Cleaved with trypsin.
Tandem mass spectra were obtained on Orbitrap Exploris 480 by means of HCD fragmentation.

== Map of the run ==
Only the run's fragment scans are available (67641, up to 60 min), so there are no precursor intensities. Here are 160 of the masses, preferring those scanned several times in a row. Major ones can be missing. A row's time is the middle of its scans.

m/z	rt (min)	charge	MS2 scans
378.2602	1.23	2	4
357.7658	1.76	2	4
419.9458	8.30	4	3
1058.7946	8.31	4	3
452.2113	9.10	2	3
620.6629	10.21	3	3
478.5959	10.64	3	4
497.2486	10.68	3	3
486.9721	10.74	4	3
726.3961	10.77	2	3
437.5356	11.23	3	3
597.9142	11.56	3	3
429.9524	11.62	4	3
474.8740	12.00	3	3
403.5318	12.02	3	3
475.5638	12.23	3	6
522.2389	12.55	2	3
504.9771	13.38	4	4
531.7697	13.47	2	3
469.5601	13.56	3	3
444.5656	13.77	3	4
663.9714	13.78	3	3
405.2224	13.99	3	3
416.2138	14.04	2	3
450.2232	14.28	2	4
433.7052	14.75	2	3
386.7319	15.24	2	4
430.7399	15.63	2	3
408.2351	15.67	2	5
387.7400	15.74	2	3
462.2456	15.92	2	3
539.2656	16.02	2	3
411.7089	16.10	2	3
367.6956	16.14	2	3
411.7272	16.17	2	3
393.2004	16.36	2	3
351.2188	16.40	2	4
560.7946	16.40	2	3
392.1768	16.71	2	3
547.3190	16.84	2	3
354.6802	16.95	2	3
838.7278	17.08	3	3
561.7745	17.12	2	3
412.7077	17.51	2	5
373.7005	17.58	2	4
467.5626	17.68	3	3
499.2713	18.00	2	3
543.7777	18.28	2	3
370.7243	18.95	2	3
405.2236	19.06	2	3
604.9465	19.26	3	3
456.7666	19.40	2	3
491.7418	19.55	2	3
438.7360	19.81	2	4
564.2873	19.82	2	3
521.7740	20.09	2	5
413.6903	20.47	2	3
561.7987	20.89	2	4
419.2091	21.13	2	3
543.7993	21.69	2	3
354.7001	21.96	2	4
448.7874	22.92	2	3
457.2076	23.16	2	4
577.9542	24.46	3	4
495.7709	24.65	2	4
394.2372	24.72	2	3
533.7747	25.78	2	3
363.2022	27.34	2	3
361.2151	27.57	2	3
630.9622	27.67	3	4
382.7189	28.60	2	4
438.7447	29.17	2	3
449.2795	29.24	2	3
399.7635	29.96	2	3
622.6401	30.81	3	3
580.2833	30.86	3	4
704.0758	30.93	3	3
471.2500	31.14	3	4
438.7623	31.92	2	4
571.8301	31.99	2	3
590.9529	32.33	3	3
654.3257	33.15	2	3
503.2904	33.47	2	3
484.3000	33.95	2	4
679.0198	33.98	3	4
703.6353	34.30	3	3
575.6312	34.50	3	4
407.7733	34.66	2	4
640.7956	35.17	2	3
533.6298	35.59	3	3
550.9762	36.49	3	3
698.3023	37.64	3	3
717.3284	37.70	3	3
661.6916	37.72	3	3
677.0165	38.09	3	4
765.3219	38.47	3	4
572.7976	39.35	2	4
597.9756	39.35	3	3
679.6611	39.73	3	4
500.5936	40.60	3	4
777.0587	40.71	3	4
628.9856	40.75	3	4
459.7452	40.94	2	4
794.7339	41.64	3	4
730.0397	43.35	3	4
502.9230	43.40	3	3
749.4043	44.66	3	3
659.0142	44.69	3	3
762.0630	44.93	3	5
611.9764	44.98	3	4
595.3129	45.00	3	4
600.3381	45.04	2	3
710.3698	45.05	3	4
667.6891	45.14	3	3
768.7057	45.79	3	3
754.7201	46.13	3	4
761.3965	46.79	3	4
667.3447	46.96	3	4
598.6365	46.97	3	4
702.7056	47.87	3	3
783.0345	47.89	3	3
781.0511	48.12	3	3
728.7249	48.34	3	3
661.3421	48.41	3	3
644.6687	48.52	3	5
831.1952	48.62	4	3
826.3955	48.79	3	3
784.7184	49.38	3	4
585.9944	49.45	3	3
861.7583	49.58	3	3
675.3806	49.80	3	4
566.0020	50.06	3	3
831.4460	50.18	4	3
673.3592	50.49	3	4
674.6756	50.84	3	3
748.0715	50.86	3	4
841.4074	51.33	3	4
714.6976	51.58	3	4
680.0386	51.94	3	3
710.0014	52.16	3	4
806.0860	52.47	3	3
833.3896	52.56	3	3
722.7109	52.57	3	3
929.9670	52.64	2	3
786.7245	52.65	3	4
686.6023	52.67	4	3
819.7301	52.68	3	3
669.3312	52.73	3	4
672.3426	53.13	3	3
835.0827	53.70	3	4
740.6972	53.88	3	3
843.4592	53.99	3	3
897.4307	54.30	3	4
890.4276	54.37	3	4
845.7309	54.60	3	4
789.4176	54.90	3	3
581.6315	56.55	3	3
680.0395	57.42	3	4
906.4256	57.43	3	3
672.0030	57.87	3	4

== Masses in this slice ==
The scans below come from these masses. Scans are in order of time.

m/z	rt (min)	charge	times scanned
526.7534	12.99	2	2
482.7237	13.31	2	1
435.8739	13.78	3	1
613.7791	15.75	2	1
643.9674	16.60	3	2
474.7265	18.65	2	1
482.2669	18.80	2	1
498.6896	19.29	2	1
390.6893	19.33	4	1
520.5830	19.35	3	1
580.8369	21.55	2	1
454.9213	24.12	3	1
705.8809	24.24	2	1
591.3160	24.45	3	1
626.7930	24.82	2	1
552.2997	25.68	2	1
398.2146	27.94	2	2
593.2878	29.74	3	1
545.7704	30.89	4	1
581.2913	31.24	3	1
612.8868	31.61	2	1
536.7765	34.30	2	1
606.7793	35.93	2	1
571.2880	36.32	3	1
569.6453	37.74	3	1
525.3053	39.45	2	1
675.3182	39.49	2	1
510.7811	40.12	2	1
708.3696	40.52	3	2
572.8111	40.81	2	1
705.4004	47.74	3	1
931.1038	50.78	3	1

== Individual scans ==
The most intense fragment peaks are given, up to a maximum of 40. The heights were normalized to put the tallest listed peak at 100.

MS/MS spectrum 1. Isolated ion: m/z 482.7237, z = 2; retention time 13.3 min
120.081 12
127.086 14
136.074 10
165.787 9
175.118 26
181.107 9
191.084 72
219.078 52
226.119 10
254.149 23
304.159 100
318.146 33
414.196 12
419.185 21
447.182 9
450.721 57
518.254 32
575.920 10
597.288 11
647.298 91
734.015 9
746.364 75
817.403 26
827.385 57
Identified fragments: 175.118 y1 +R, 518.254 y4 +LDD, 647.298 y5 +E, 746.364 y6 +V, 817.403 y7 +A, 219.078 b2 +M(ox)A, 318.146 b3 +V, 447.182 b4 +E, 254.149 b3-CH4SO, 191.084 a2, 450.721 prec-CH4SO 2+
Assignment: M(ox)AVELDDR [0.99]

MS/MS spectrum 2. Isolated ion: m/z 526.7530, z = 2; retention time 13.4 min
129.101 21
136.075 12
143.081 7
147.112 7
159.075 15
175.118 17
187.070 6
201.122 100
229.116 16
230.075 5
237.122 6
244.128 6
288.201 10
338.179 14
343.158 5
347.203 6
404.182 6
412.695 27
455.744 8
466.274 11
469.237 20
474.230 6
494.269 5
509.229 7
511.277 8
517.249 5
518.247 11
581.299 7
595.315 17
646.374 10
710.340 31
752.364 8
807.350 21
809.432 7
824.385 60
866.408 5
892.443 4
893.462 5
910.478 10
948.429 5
Identified fragments: 175.118 y1 +R, 338.179 y2 +Y, 466.274 y3 +K, 595.315 y4 +E, 710.340 y5 +D, 824.385 y6 +N, 412.695 y6 2+, 469.237 y7 2+ +L, 229.116 b2 +DL, 343.158 b3 +N, 807.350 y6-NH3, 404.182 y6-NH3 2+, 201.122 a2, 230.075 internal ND, 136.075 imm Y
Assignment: DLNDEKYR [0.99]
Likely co-fragmented peptide: DANGNSFATR (2+, m/z 526.74): 187.070 b2, 347.203 y3, 494.269 y4, 581.299 y5, 752.364 y7, 866.408 y8

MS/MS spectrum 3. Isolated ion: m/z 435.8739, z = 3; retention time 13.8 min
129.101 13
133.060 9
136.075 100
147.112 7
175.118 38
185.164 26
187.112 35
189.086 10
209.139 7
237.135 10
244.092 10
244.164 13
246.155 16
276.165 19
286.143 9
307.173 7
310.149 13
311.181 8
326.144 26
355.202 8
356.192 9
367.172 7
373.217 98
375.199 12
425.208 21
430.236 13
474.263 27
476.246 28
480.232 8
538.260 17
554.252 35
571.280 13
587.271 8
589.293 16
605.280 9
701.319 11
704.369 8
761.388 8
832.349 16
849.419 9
Identified fragments: 175.118 y1 +R, 276.165 y2 +T, 373.217 y3 +P, 187.112 y3 2+, 474.263 y4 +T, 589.293 y5 +D, 189.086 b2 +TS, 326.144 b3 +H, 425.208 b4 +V, 554.252 b5 +E, 832.349 b7 +YD, 355.202 y3-H2O, 356.192 y3-NH3, 571.280 y5-H2O, 286.143 y5-H2O 2+, 209.139 internal HV-CO, 237.135 internal HV, 136.075 imm Y
Assignment: TSHVEYDTPTR [0.99]

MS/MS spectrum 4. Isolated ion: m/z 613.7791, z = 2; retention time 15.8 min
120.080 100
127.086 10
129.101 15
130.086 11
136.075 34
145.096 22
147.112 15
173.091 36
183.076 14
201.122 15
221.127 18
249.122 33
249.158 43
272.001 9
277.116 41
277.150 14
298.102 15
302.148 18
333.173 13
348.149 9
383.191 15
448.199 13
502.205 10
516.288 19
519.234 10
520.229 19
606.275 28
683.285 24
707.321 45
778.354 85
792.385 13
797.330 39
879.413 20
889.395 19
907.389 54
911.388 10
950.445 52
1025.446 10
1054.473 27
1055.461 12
Identified fragments: 147.112 y1 +K, 333.173 y3 +AD, 448.199 y4 +D, 519.234 y5 +A, 606.275 y6 +S, 707.321 y7 +T, 778.354 y8 +A, 907.389 y9 +E, 1054.473 y10 +F, 173.091 b2 +AT, 520.229 b5 +FEA, 129.101 y1-H2O, 130.086 y1-NH3, 502.205 y5-NH3, 889.395 y9-H2O, 302.148 b3-H2O, 145.096 a2, 221.127 internal TF-CO, 249.122 internal TF, 277.116 internal FE, 120.080 imm F
Assignment: ATFEATSADADK [0.99]

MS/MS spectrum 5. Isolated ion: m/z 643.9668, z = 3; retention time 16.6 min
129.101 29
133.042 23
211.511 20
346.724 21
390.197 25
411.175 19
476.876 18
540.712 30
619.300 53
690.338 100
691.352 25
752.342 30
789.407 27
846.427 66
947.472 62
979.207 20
Identified fragments: 390.197 y3 +NEK, 619.300 y5 +TQ, 690.338 y6 +A, 789.407 y7 +V, 846.427 y8 +G, 947.472 y9 +T, 411.175 b3 +IC(cam)H, 752.342 b6 +LNN, 129.101 y1-H2O, 133.042 imm C(cam)
Assignment: IC(cam)HLNNC(cam)ATGVATQNEK [0.99]

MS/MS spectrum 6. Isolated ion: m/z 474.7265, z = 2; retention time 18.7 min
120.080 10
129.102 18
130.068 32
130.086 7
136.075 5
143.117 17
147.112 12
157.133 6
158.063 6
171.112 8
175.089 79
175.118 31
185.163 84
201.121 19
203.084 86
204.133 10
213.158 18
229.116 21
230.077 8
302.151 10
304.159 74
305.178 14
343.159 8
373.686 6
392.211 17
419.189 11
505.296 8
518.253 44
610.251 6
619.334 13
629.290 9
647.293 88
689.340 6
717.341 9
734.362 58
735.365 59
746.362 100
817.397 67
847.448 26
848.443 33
Relative to scan 1, this peptide measures about 15.99 Da lighter. Shared peaks include scan 1's y1, y4, y5, y6 and y7. Moved by the same mass: that scan's b2 to 203.084, b3 to 302.151.
Identified fragments: 175.118 y1 +R, 518.253 y4 +LDD, 647.293 y5 +E, 746.362 y6 +V, 373.686 y6 2+, 817.397 y7 +A, 203.084 b2 +MA, 302.151 b3 +V, 629.290 y5-H2O, 175.089 a2, 143.117 internal AV-CO, 171.112 internal AV, 201.121 internal VE-CO, 229.116 internal VE
Assignment: MAVELDDR [0.95]

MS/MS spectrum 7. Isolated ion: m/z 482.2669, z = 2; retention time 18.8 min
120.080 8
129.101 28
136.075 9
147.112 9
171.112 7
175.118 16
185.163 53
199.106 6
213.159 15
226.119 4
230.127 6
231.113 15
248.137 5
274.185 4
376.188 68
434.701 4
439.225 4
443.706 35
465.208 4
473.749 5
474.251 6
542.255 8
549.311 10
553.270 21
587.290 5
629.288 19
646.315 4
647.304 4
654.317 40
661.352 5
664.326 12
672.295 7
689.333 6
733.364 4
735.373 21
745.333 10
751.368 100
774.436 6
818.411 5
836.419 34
Identified fragments: 175.118 y1 +R, 439.225 y3 +YT, 553.270 y4 +N, 654.317 y5 +T, 751.368 y6 +P, 376.188 y6 2+, 213.159 b2 +VI, 733.364 y6-H2O, 185.163 a2, 473.749 prec-NH3 2+, 171.112 internal PT-CO, 199.106 internal PT, 136.075 imm Y
Assignment: VIPTNYTR [0.98]

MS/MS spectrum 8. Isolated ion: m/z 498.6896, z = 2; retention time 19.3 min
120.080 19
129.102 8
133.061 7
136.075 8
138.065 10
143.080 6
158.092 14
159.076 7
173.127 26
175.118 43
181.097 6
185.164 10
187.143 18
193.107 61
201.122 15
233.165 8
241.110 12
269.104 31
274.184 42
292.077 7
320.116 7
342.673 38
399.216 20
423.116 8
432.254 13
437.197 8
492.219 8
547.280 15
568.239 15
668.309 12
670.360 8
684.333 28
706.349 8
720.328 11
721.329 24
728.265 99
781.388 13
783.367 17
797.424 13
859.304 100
Identified fragments: 175.118 y1 +R, 437.197 y3 +MM, 568.239 y4 +M, 728.265 y5 +C(cam), 859.304 y6 +M, 269.104 b2 +HM, 158.092 y1-NH3, 241.110 a2, 423.116 internal MC(cam)M
Assignment: HMC(cam)MMMR [0.99]

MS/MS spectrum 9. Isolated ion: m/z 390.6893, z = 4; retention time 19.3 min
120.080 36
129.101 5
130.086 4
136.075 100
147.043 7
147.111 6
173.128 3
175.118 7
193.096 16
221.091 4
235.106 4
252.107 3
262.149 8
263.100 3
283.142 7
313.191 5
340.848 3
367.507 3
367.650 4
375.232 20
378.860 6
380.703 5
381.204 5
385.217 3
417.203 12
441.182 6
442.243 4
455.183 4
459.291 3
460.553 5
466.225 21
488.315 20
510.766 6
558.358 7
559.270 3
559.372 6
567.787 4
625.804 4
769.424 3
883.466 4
Identified fragments: 175.118 y1 +R, 262.149 y2 +S, 375.232 y3 +I, 488.315 y4 +L, 313.191 y5 2+ +H, 769.424 y7 +SG, 385.217 y7 2+, 883.466 y8 +N, 510.766 y9 2+ +H, 340.848 y9 3+, 567.787 y10 2+ +N, 378.860 y10 3+, 417.203 y11 3+ +D, 466.225 y12 3+ +F, 559.270 y10-NH3 2+, 283.142 a2, 235.106 internal FD-CO, 252.107 internal NH, 263.100 internal FD, 120.080 imm F, 136.075 imm Y
Assignment: YFDNHNSGHLISR [0.99]

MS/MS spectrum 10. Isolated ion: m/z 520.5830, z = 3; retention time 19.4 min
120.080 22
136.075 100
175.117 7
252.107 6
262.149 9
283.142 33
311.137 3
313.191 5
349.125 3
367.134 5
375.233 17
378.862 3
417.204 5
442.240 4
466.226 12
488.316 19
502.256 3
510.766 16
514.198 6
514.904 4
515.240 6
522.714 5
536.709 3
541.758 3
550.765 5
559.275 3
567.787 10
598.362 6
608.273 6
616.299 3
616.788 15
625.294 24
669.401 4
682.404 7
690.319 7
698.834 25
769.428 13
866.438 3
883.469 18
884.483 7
Same neutral mass as scan 9, in a different charge state and at about the same time. Recurring here: that scan's y5 2+, y7, y8, y9 2+, y10 2+, y10 3+, y11 3+ and y12 3+.
Identified fragments: 175.117 y1 +R, 262.149 y2 +S, 375.233 y3 +I, 488.316 y4 +L, 313.191 y5 2+ +H, 769.428 y7 +SG, 883.469 y8 +N, 442.240 y8 2+, 510.766 y9 2+ +H, 567.787 y10 2+ +N, 378.862 y10 3+, 625.294 y11 2+ +D, 417.204 y11 3+, 698.834 y12 2+ +F, 466.226 y12 3+, 311.137 b2 +YF, 536.709 b9 2+, 866.438 y8-NH3, 502.256 y9-NH3 2+, 559.275 y10-NH3 2+, 616.299 y11-H2O 2+, 616.788 y11-NH3 2+, 690.319 y12-NH3 2+, 283.142 a2, 514.904 prec-NH3 3+, 252.107 internal NH, 367.134 internal DNH, 514.198 internal FDNH, 120.080 imm F, 136.075 imm Y, 515.240 prec-NH3 3+ 13C
Assignment: YFDNHNSGHLISR [0.99]

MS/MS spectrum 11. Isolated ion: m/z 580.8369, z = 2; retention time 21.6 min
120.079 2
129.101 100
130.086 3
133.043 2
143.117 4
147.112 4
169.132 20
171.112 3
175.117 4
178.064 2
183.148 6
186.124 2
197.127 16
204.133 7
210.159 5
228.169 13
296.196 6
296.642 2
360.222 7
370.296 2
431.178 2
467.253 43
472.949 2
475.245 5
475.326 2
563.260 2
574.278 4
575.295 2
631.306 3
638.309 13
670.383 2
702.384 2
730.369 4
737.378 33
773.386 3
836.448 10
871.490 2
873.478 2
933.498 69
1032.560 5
Identified fragments: 147.112 y1 +K, 204.133 y2 +G, 360.222 y4 +GV, 475.245 y5 +D, 638.309 y6 +Y, 737.378 y7 +V, 836.448 y8 +V, 933.498 y9 +P, 467.253 y9 2+, 1032.560 y10 +V, 228.169 b2 +KV, 129.101 y1-H2O, 130.086 y1-NH3, 186.124 y2-H2O, 210.159 b2-H2O, 169.132 internal VP-CO, 197.127 internal VP, 296.196 internal VPV, 631.306 internal PVVYDG
Assignment: KVPVVYDGVGK [0.99]

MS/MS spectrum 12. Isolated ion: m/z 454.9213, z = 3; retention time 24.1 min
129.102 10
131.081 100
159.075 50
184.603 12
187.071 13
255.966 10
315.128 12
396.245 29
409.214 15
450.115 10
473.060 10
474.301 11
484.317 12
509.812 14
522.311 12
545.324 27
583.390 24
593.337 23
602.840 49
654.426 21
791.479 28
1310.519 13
Identified fragments: 484.317 y4, 583.390 y5 +V, 654.426 y6 +A, 791.479 y7 +H, 396.245 y7 2+, 509.812 y10 2+ +AGV, 545.324 y11 2+ +A, 602.840 y12 2+ +D, 159.075 b2 +SA, 131.081 a2, 187.071 internal AD, 315.128 internal DAAG
Assignment: SADAAGVHAVIVPR [0.99]

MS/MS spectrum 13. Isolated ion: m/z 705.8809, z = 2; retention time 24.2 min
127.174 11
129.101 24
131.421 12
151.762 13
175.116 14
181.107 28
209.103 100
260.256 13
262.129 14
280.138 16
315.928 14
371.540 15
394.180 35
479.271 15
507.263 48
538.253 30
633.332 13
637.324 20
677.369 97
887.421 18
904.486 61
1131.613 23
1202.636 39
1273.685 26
Identified fragments: 538.253 y5, 637.324 y6 +V, 904.486 y9 +PAV, 1131.613 y11 +NI, 1202.636 y12 +A, 1273.685 y13 +A, 209.103 b2 +HA, 280.138 b3 +A, 394.180 b4 +N, 507.263 b5 +I, 129.101 y1-H2O, 262.129 b3-H2O, 181.107 a2, 479.271 a5
Assignment: HAANIPAVVYGGNK [0.99]

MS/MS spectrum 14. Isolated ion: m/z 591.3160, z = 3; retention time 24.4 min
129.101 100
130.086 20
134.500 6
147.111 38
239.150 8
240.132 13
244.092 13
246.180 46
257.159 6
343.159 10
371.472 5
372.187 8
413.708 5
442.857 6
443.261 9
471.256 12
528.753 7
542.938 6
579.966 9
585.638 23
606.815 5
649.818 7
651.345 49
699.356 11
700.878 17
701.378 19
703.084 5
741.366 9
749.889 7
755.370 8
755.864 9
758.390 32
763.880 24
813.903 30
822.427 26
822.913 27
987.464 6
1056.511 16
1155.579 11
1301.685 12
Identified fragments: 147.111 y1 +K, 246.180 y2 +V, 1301.685 y12, 651.345 y12 2+, 700.878 y13 2+ +V, 758.390 y14 2+ +D, 822.427 y15 2+ +Q, 257.159 b2 +KQ, 372.187 b3 +D, 471.256 b4 +V, 649.818 b12 2+, 699.356 b13 2+ +V, 763.880 b14 2+ +E, 129.101 y1-H2O, 130.086 y1-NH3, 749.889 y14-NH3 2+, 813.903 y15-NH3 2+, 239.150 b2-H2O, 240.132 b2-NH3, 755.370 b14-NH3 2+, 443.261 a4, 585.638 prec-NH3 3+, 244.092 internal QD, 343.159 internal QDV, 701.378 y13 2+ 13C
Assignment: KQDVPAFRPGDSVEVK [0.99]

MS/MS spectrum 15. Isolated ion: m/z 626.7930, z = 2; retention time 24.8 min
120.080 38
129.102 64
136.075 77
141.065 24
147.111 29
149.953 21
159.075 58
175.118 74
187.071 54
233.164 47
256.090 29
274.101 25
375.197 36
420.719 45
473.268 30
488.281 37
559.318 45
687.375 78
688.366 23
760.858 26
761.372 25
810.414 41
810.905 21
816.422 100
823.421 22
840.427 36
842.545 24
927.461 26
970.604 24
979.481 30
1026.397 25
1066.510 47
Identified fragments: 175.118 y1 +R, 375.197 y3 +AE, 488.281 y4 +L, 559.318 y5 +A, 687.375 y6 +Q, 816.422 y7 +E, 979.481 y8 +Y, 1066.510 y9 +S, 187.071 b2 +GE, 274.101 b3 +S, 256.090 b3-H2O, 159.075 a2, 136.075 imm Y
Assignment: GESYEQALAER [0.99]

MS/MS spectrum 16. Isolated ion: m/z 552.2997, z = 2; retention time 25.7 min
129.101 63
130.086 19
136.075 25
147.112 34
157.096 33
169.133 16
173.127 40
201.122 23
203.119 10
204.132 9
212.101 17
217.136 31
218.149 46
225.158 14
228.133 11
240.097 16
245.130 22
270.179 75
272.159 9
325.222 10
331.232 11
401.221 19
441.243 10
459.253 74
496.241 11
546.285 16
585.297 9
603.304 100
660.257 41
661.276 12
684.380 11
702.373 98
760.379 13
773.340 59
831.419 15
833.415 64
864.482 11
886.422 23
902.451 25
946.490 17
Identified fragments: 147.112 y1 +K, 204.132 y2 +G, 459.253 y5 +PGT, 546.285 y6 +S, 603.304 y7 +G, 702.373 y8 +V, 833.415 y9 +M, 946.490 y10 +L, 157.096 b2 +GV, 270.179 b3 +L, 401.221 b4 +M, 130.086 y1-NH3, 441.243 y5-H2O, 585.297 y7-H2O, 129.101 a2, 217.136 internal LM-CO, 245.130 internal LM
Assignment: GVLMVGSPGTGK with an M+1 precursor [0.99]

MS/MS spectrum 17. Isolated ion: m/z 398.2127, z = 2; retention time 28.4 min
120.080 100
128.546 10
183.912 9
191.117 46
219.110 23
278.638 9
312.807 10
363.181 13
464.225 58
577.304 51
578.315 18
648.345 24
Identified fragments: 363.181 y3 +GMR, 464.225 y4 +T, 577.304 y5 +I, 648.345 y6 +A, 219.110 b2 +FA, 191.117 a2, 120.080 imm F
Assignment: FAITGMR [0.85]

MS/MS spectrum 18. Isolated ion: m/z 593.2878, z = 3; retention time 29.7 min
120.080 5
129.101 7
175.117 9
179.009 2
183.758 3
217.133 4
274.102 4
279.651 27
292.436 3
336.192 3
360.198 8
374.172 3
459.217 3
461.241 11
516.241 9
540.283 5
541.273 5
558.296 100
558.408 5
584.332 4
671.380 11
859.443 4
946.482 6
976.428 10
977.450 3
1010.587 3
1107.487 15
Identified fragments: 175.117 y1 +R, 360.198 y4 +GGA, 461.241 y5 +T, 558.296 y6 +P, 279.651 y6 2+, 671.380 y7 +L, 336.192 y7 2+, 859.443 y9 +GM, 946.482 y10 +S, 459.217 b4, 976.428 b9, 1107.487 b10 +M, 540.283 y6-H2O, 541.273 y6-NH3, 274.102 internal ESG, 120.080 imm F
Assignment: SKNEPFESGMLPTGGAR [0.99]

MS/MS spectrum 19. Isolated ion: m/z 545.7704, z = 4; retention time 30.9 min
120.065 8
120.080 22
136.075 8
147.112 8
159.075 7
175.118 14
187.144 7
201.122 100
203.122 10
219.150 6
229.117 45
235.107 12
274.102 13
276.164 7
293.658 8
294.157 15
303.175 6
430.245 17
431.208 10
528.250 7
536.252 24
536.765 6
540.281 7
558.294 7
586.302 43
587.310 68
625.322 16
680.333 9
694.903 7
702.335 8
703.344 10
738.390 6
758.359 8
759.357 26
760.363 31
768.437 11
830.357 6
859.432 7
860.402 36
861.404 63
Identified fragments: nothing assigned
Assignment: unidentified

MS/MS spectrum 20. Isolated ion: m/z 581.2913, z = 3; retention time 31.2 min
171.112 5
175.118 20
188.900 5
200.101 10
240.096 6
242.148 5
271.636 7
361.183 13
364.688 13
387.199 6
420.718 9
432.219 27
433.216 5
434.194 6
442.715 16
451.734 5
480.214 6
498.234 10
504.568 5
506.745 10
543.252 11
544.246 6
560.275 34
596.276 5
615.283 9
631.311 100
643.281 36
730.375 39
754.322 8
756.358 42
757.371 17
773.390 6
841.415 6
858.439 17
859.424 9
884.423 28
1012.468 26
Identified fragments: 175.118 y1 +R, 361.183 y3 +AD, 432.219 y4 +A, 560.275 y5 +Q, 631.311 y6 +A, 730.375 y7 +V, 858.439 y8 +Q, 171.112 b2 +AV, 480.214 b5 +DHG, 643.281 b6 +Y, 756.358 b7 +L, 884.423 b8 +Q, 442.715 b8 2+, 1012.468 b9 +Q, 506.745 b9 2+, 543.252 y5-NH3, 271.636 y5-H2O 2+, 841.415 y8-NH3, 420.718 y8-H2O 2+, 498.234 b9-NH3 2+, 615.283 a6, 200.101 internal AQ, 242.148 internal LQ
Assignment: AVDHGYLQQVAQAADR [0.99]

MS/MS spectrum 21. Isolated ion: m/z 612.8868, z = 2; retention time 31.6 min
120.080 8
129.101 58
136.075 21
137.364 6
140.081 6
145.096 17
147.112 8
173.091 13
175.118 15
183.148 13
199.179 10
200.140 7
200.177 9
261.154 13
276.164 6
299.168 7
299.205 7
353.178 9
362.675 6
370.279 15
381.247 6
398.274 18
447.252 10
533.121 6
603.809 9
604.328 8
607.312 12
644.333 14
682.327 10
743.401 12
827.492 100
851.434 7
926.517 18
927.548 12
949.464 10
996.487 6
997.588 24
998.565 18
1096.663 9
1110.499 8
Identified fragments: 147.112 y1 +K, 261.154 y3 +GG, 447.252 y5 +SV, 827.492 y9, 997.588 y11 +AV, 1096.663 y12 +V, 299.205 b3 +KVA, 398.274 b4 +V, 129.101 y1-H2O, 381.247 b4-NH3, 200.177 a2, 370.279 a4
Assignment: KVAVPGLISVGGK [0.99]

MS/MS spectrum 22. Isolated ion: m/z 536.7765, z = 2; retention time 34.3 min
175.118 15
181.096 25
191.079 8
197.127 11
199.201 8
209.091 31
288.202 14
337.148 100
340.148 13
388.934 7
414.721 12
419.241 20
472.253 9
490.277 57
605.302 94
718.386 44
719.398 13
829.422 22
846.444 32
Identified fragments: 175.118 y1 +R, 288.202 y2 +L, 419.241 y3 +M, 490.277 y4 +A, 605.302 y5 +D, 718.386 y6 +L, 846.444 y7 +Q, 472.253 y8 2+ +P, 829.422 y7-NH3, 414.721 y7-H2O 2+, 209.091 b2-H2O, 337.148 b3-H2O
Assignment: EPQLDAMLR [0.99]

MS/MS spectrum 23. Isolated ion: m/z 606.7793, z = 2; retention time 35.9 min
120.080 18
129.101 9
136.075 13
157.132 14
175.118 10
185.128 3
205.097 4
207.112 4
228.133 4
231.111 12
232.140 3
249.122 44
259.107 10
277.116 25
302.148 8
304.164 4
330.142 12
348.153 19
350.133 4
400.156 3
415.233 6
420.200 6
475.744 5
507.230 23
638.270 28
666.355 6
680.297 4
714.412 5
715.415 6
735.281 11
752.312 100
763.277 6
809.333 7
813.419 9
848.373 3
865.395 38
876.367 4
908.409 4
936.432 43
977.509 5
Identified fragments: 175.118 y1 +R, 420.200 y3 +NM, 507.230 y4 +S, 638.270 y5 +M, 752.312 y6 +N, 865.395 y7 +I, 936.432 y8 +A, 277.116 b2 +EF, 348.153 b3 +A, 735.281 y6-NH3, 848.373 y7-NH3, 259.107 b2-H2O, 330.142 b3-H2O, 249.122 a2, 157.132 internal AI-CO, 185.128 internal AI, 228.133 internal IN, 120.080 imm F
Assignment: EFAINMSNMR [0.99]

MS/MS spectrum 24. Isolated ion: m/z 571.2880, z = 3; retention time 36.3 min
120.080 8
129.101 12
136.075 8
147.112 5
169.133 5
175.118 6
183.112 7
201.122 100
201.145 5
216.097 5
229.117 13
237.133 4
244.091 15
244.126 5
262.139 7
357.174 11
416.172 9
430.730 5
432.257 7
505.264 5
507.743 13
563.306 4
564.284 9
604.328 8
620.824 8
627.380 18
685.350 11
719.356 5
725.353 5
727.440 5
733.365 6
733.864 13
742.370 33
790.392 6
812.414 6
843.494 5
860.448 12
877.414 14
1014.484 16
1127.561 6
Identified fragments: 147.112 y1 +K, 262.139 y2 +D, 505.264 y4 +DK, 604.328 y5 +V, 719.356 y6 +D, 790.392 y7 +A, 877.414 y8 +S, 1014.484 y9 +H, 507.743 y9 2+, 1127.561 y10 +L, 564.284 y10 2+, 620.824 y11 2+ +L, 685.350 y12 2+ +E, 742.370 y13 2+ +N, 229.117 b2 +DL, 129.101 y1-H2O, 244.126 y2-H2O, 733.365 y13-H2O 2+, 733.864 y13-NH3 2+, 201.122 a2, 216.097 internal NE-CO, 244.091 internal NE, 357.174 internal LNE
Assignment: DLNELLHSADVDKDK [0.99]

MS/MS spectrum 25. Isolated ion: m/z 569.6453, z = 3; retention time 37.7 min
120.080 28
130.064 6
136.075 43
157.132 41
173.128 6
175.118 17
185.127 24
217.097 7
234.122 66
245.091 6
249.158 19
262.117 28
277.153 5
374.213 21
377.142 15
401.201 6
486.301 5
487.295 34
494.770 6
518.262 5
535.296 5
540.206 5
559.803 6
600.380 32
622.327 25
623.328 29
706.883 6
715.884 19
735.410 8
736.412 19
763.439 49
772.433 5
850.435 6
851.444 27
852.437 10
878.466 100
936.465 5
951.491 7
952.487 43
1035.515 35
Identified fragments: 175.118 y1 +R, 486.301 y4 +PLT, 494.770 y8 2+, 715.884 y12 2+, 772.433 y13 2+ +L, 277.153 b2 +YL, 706.883 y12-H2O 2+, 249.158 a2, 136.075 imm Y
Assignment: YLESILHHDIPLTR [0.90]
Likely co-fragmented peptide: ALTDISFNVR (2+, m/z 568.31): 185.127 b2, 401.201 b4, 535.296 y4, 622.327 y5, 735.410 y6, 850.435 y7

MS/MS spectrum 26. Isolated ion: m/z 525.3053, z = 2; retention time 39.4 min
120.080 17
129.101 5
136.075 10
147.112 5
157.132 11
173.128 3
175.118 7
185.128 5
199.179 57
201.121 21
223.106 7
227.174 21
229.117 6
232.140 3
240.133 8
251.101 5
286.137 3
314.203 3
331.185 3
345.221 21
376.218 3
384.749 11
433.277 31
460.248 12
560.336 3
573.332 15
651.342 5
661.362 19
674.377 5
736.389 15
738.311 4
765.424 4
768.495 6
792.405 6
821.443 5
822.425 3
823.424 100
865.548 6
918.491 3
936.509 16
Identified fragments: 175.118 y1 +R, 232.140 y2 +G, 345.221 y3 +I, 460.248 y4 +D, 573.332 y5 +I, 736.389 y6 +Y, 823.424 y7 +S, 936.509 y8 +L, 227.174 b2 +IL, 314.203 b3 +S, 918.491 y8-H2O, 199.179 a2, 173.128 internal LS-CO, 201.121 internal LS, 223.106 internal SY-CO, 229.117 internal ID, 251.101 internal SY, 286.137 internal DIG, 136.075 imm Y
Assignment: ILSYIDIGR [0.99]

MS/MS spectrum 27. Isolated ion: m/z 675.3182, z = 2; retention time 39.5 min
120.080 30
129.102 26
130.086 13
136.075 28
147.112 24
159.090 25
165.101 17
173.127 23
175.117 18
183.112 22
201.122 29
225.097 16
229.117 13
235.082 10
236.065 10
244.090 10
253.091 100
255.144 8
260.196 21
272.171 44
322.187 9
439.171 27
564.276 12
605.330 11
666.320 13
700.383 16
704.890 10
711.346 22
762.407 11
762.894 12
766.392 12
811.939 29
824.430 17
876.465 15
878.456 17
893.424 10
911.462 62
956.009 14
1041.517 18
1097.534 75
Identified fragments: 175.117 y1 +R, 272.171 y2 +P, 564.276 y4 +YE, 711.346 y5 +F, 824.430 y6 +I, 911.462 y7 +S, 1097.534 y8 +W, 253.091 b2 +DH, 439.171 b3 +W, 255.144 y2-NH3, 235.082 b2-H2O, 225.097 a2, 666.320 prec-H2O 2+, 173.127 internal SI-CO, 183.112 internal SI-H2O, 201.122 internal SI, 120.080 imm F, 136.075 imm Y, 159.090 imm W
Assignment: DHWSIFYEPR [0.99]

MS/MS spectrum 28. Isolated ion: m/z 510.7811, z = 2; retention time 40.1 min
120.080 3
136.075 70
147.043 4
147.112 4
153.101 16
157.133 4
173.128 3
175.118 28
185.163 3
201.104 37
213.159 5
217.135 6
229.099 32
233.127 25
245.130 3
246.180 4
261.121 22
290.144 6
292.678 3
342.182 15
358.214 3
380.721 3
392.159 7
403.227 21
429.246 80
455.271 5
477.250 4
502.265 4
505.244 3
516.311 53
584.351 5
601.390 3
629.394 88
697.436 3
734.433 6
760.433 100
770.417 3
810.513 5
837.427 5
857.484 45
Identified fragments: 175.118 y1 +R, 290.144 y2 +D, 403.227 y3 +I, 516.311 y4 +L, 629.394 y5 +L, 760.433 y6 +M, 380.721 y6 2+, 857.484 y7 +P, 429.246 y7 2+, 261.121 b2 +YP, 392.159 b3 +M, 505.244 b4 +L, 233.127 a2, 477.250 a4, 502.265 prec-NH3 2+, 201.104 internal PM-CO, 217.135 internal ML-CO, 229.099 internal PM, 245.130 internal ML, 342.182 internal PML, 358.214 internal MLL, 136.075 imm Y
Assignment: YPMLLIDR [0.99]

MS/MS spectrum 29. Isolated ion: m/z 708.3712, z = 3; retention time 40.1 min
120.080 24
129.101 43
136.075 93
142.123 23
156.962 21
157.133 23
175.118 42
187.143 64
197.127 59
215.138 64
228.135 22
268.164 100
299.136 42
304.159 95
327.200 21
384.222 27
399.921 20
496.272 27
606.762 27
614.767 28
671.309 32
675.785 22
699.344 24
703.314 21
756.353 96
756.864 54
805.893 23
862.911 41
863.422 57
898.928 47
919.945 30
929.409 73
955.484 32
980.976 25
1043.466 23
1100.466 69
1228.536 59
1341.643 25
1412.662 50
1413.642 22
Identified fragments: 175.118 y1 +R, 304.159 y2 +E, 703.314 y5 +HFD, 929.409 y7 +PE, 1043.466 y8 +N, 1100.466 y9 +G, 1228.536 y10 +Q, 614.767 y10 2+, 671.309 y11 2+ +L, 1412.662 y12 +A, 756.353 y13 2+ +V, 805.893 y14 2+ +V, 862.911 y15 2+ +N, 215.138 b2 +IT, 197.127 b2-H2O, 268.164 b3-H2O, 496.272 b5-NH3, 187.143 a2, 228.135 internal LN, 327.200 internal LNV, 384.222 internal NVVA, 120.080 imm F
Assignment: ITALNVVALQGNPEHFDER [0.90]

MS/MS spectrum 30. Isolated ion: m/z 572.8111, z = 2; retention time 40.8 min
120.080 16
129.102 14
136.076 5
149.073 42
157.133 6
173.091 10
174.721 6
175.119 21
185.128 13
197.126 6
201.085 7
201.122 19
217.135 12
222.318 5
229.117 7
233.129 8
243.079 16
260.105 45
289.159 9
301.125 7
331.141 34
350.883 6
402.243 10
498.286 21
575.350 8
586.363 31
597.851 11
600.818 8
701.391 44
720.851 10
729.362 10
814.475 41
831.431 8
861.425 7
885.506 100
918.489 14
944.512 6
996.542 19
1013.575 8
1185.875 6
Identified fragments: 175.119 y1 +R, 289.159 y2 +N, 402.243 y3 +L, 586.363 y5 +AL, 701.391 y6 +D, 814.475 y7 +L, 885.506 y8 +A, 1013.575 y9 +Q, 260.105 b2 +MQ, 331.141 b3 +A, 996.542 y9-NH3, 498.286 y9-H2O 2+, 243.079 b2-NH3, 157.133 internal AL-CO, 185.128 internal AL, 201.122 internal LD-CO, 229.117 internal LD
Assignment: MQALDALLNR [0.99]

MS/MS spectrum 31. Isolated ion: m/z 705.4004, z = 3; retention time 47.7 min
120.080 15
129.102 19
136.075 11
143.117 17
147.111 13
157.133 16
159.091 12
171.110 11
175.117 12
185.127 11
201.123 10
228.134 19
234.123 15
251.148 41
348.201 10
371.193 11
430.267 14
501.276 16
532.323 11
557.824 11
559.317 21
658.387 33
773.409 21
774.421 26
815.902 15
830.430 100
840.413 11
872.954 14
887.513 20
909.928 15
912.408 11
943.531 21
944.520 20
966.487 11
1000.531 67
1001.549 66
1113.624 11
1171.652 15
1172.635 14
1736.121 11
Identified fragments: 175.117 y1 +R, 430.267 y4 +ALA, 559.317 y5 +E, 658.387 y6 +V, 773.409 y7 +D, 830.430 y8 +G, 943.531 y9 +L, 1000.531 y10 +G, 1113.624 y11 +L, 251.148 b2 +LH, 348.201 b3 +P, 532.323 b5 +LA, 774.421 b8 +GQG, 887.513 b9 +L, 1001.549 b10 +N, 501.276 b10 2+, 557.824 b11 2+ +L, 1171.652 b12 +G, 143.117 internal GL-CO, 157.133 internal LA-CO, 171.110 internal GL, 185.127 internal LA, 228.134 internal LN
Assignment: LHPLAGQGLNLGLGDVEALAR [0.90]

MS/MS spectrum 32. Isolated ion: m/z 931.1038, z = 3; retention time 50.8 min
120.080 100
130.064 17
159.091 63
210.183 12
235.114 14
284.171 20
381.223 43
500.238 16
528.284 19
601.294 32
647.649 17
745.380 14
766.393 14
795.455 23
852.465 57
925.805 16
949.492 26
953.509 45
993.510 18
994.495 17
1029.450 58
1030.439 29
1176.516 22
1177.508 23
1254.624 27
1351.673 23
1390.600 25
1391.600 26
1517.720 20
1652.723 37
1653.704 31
Identified fragments: 284.171 y2 +HK, 381.223 y3 +P, 528.284 y4 +F, 795.455 y7 +PGL, 852.465 y8 +G, 953.509 y9 +T, 1254.624 y11 +DW, 500.238 b4, 601.294 b5 +T, 1029.450 b9, 1176.516 b10 +F, 1390.600 b12 +VD, 1652.723 b14 +FD, 120.080 imm F, 159.091 imm W, 1391.600 b12 13C
Assignment: ERVDTPDTDFVDFDWTGPGLFPHK [0.99]

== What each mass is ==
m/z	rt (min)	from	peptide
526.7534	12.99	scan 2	DLNDEKYR
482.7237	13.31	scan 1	M(ox)AVELDDR
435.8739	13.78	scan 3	TSHVEYDTPTR
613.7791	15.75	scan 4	ATFEATSADADK
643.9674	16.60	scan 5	IC(cam)HLNNC(cam)ATGVATQNEK
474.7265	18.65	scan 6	MAVELDDR
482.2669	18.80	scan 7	VIPTNYTR
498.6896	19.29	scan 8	HMC(cam)MMMR
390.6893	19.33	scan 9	YFDNHNSGHLISR
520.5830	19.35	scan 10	YFDNHNSGHLISR
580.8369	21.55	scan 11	KVPVVYDGVGK
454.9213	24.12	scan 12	SADAAGVHAVIVPR
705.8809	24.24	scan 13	HAANIPAVVYGGNK
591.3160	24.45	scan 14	KQDVPAFRPGDSVEVK
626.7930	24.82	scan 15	GESYEQALAER
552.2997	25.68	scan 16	GVLMVGSPGTGK with an M+1 precursor
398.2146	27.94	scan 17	FAITGMR
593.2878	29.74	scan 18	SKNEPFESGMLPTGGAR
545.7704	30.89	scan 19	unlabelled
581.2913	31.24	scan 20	AVDHGYLQQVAQAADR
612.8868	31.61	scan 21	KVAVPGLISVGGK
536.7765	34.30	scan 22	EPQLDAMLR
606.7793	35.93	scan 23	EFAINMSNMR
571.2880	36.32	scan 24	DLNELLHSADVDKDK
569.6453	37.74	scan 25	YLESILHHDIPLTR
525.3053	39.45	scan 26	ILSYIDIGR
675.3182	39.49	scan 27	DHWSIFYEPR
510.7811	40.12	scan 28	YPMLLIDR
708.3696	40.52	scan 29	ITALNVVALQGNPEHFDER
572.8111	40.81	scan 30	MQALDALLNR
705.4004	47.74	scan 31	LHPLAGQGLNLGLGDVEALAR
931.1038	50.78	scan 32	ERVDTPDTDFVDFDWTGPGLFPHK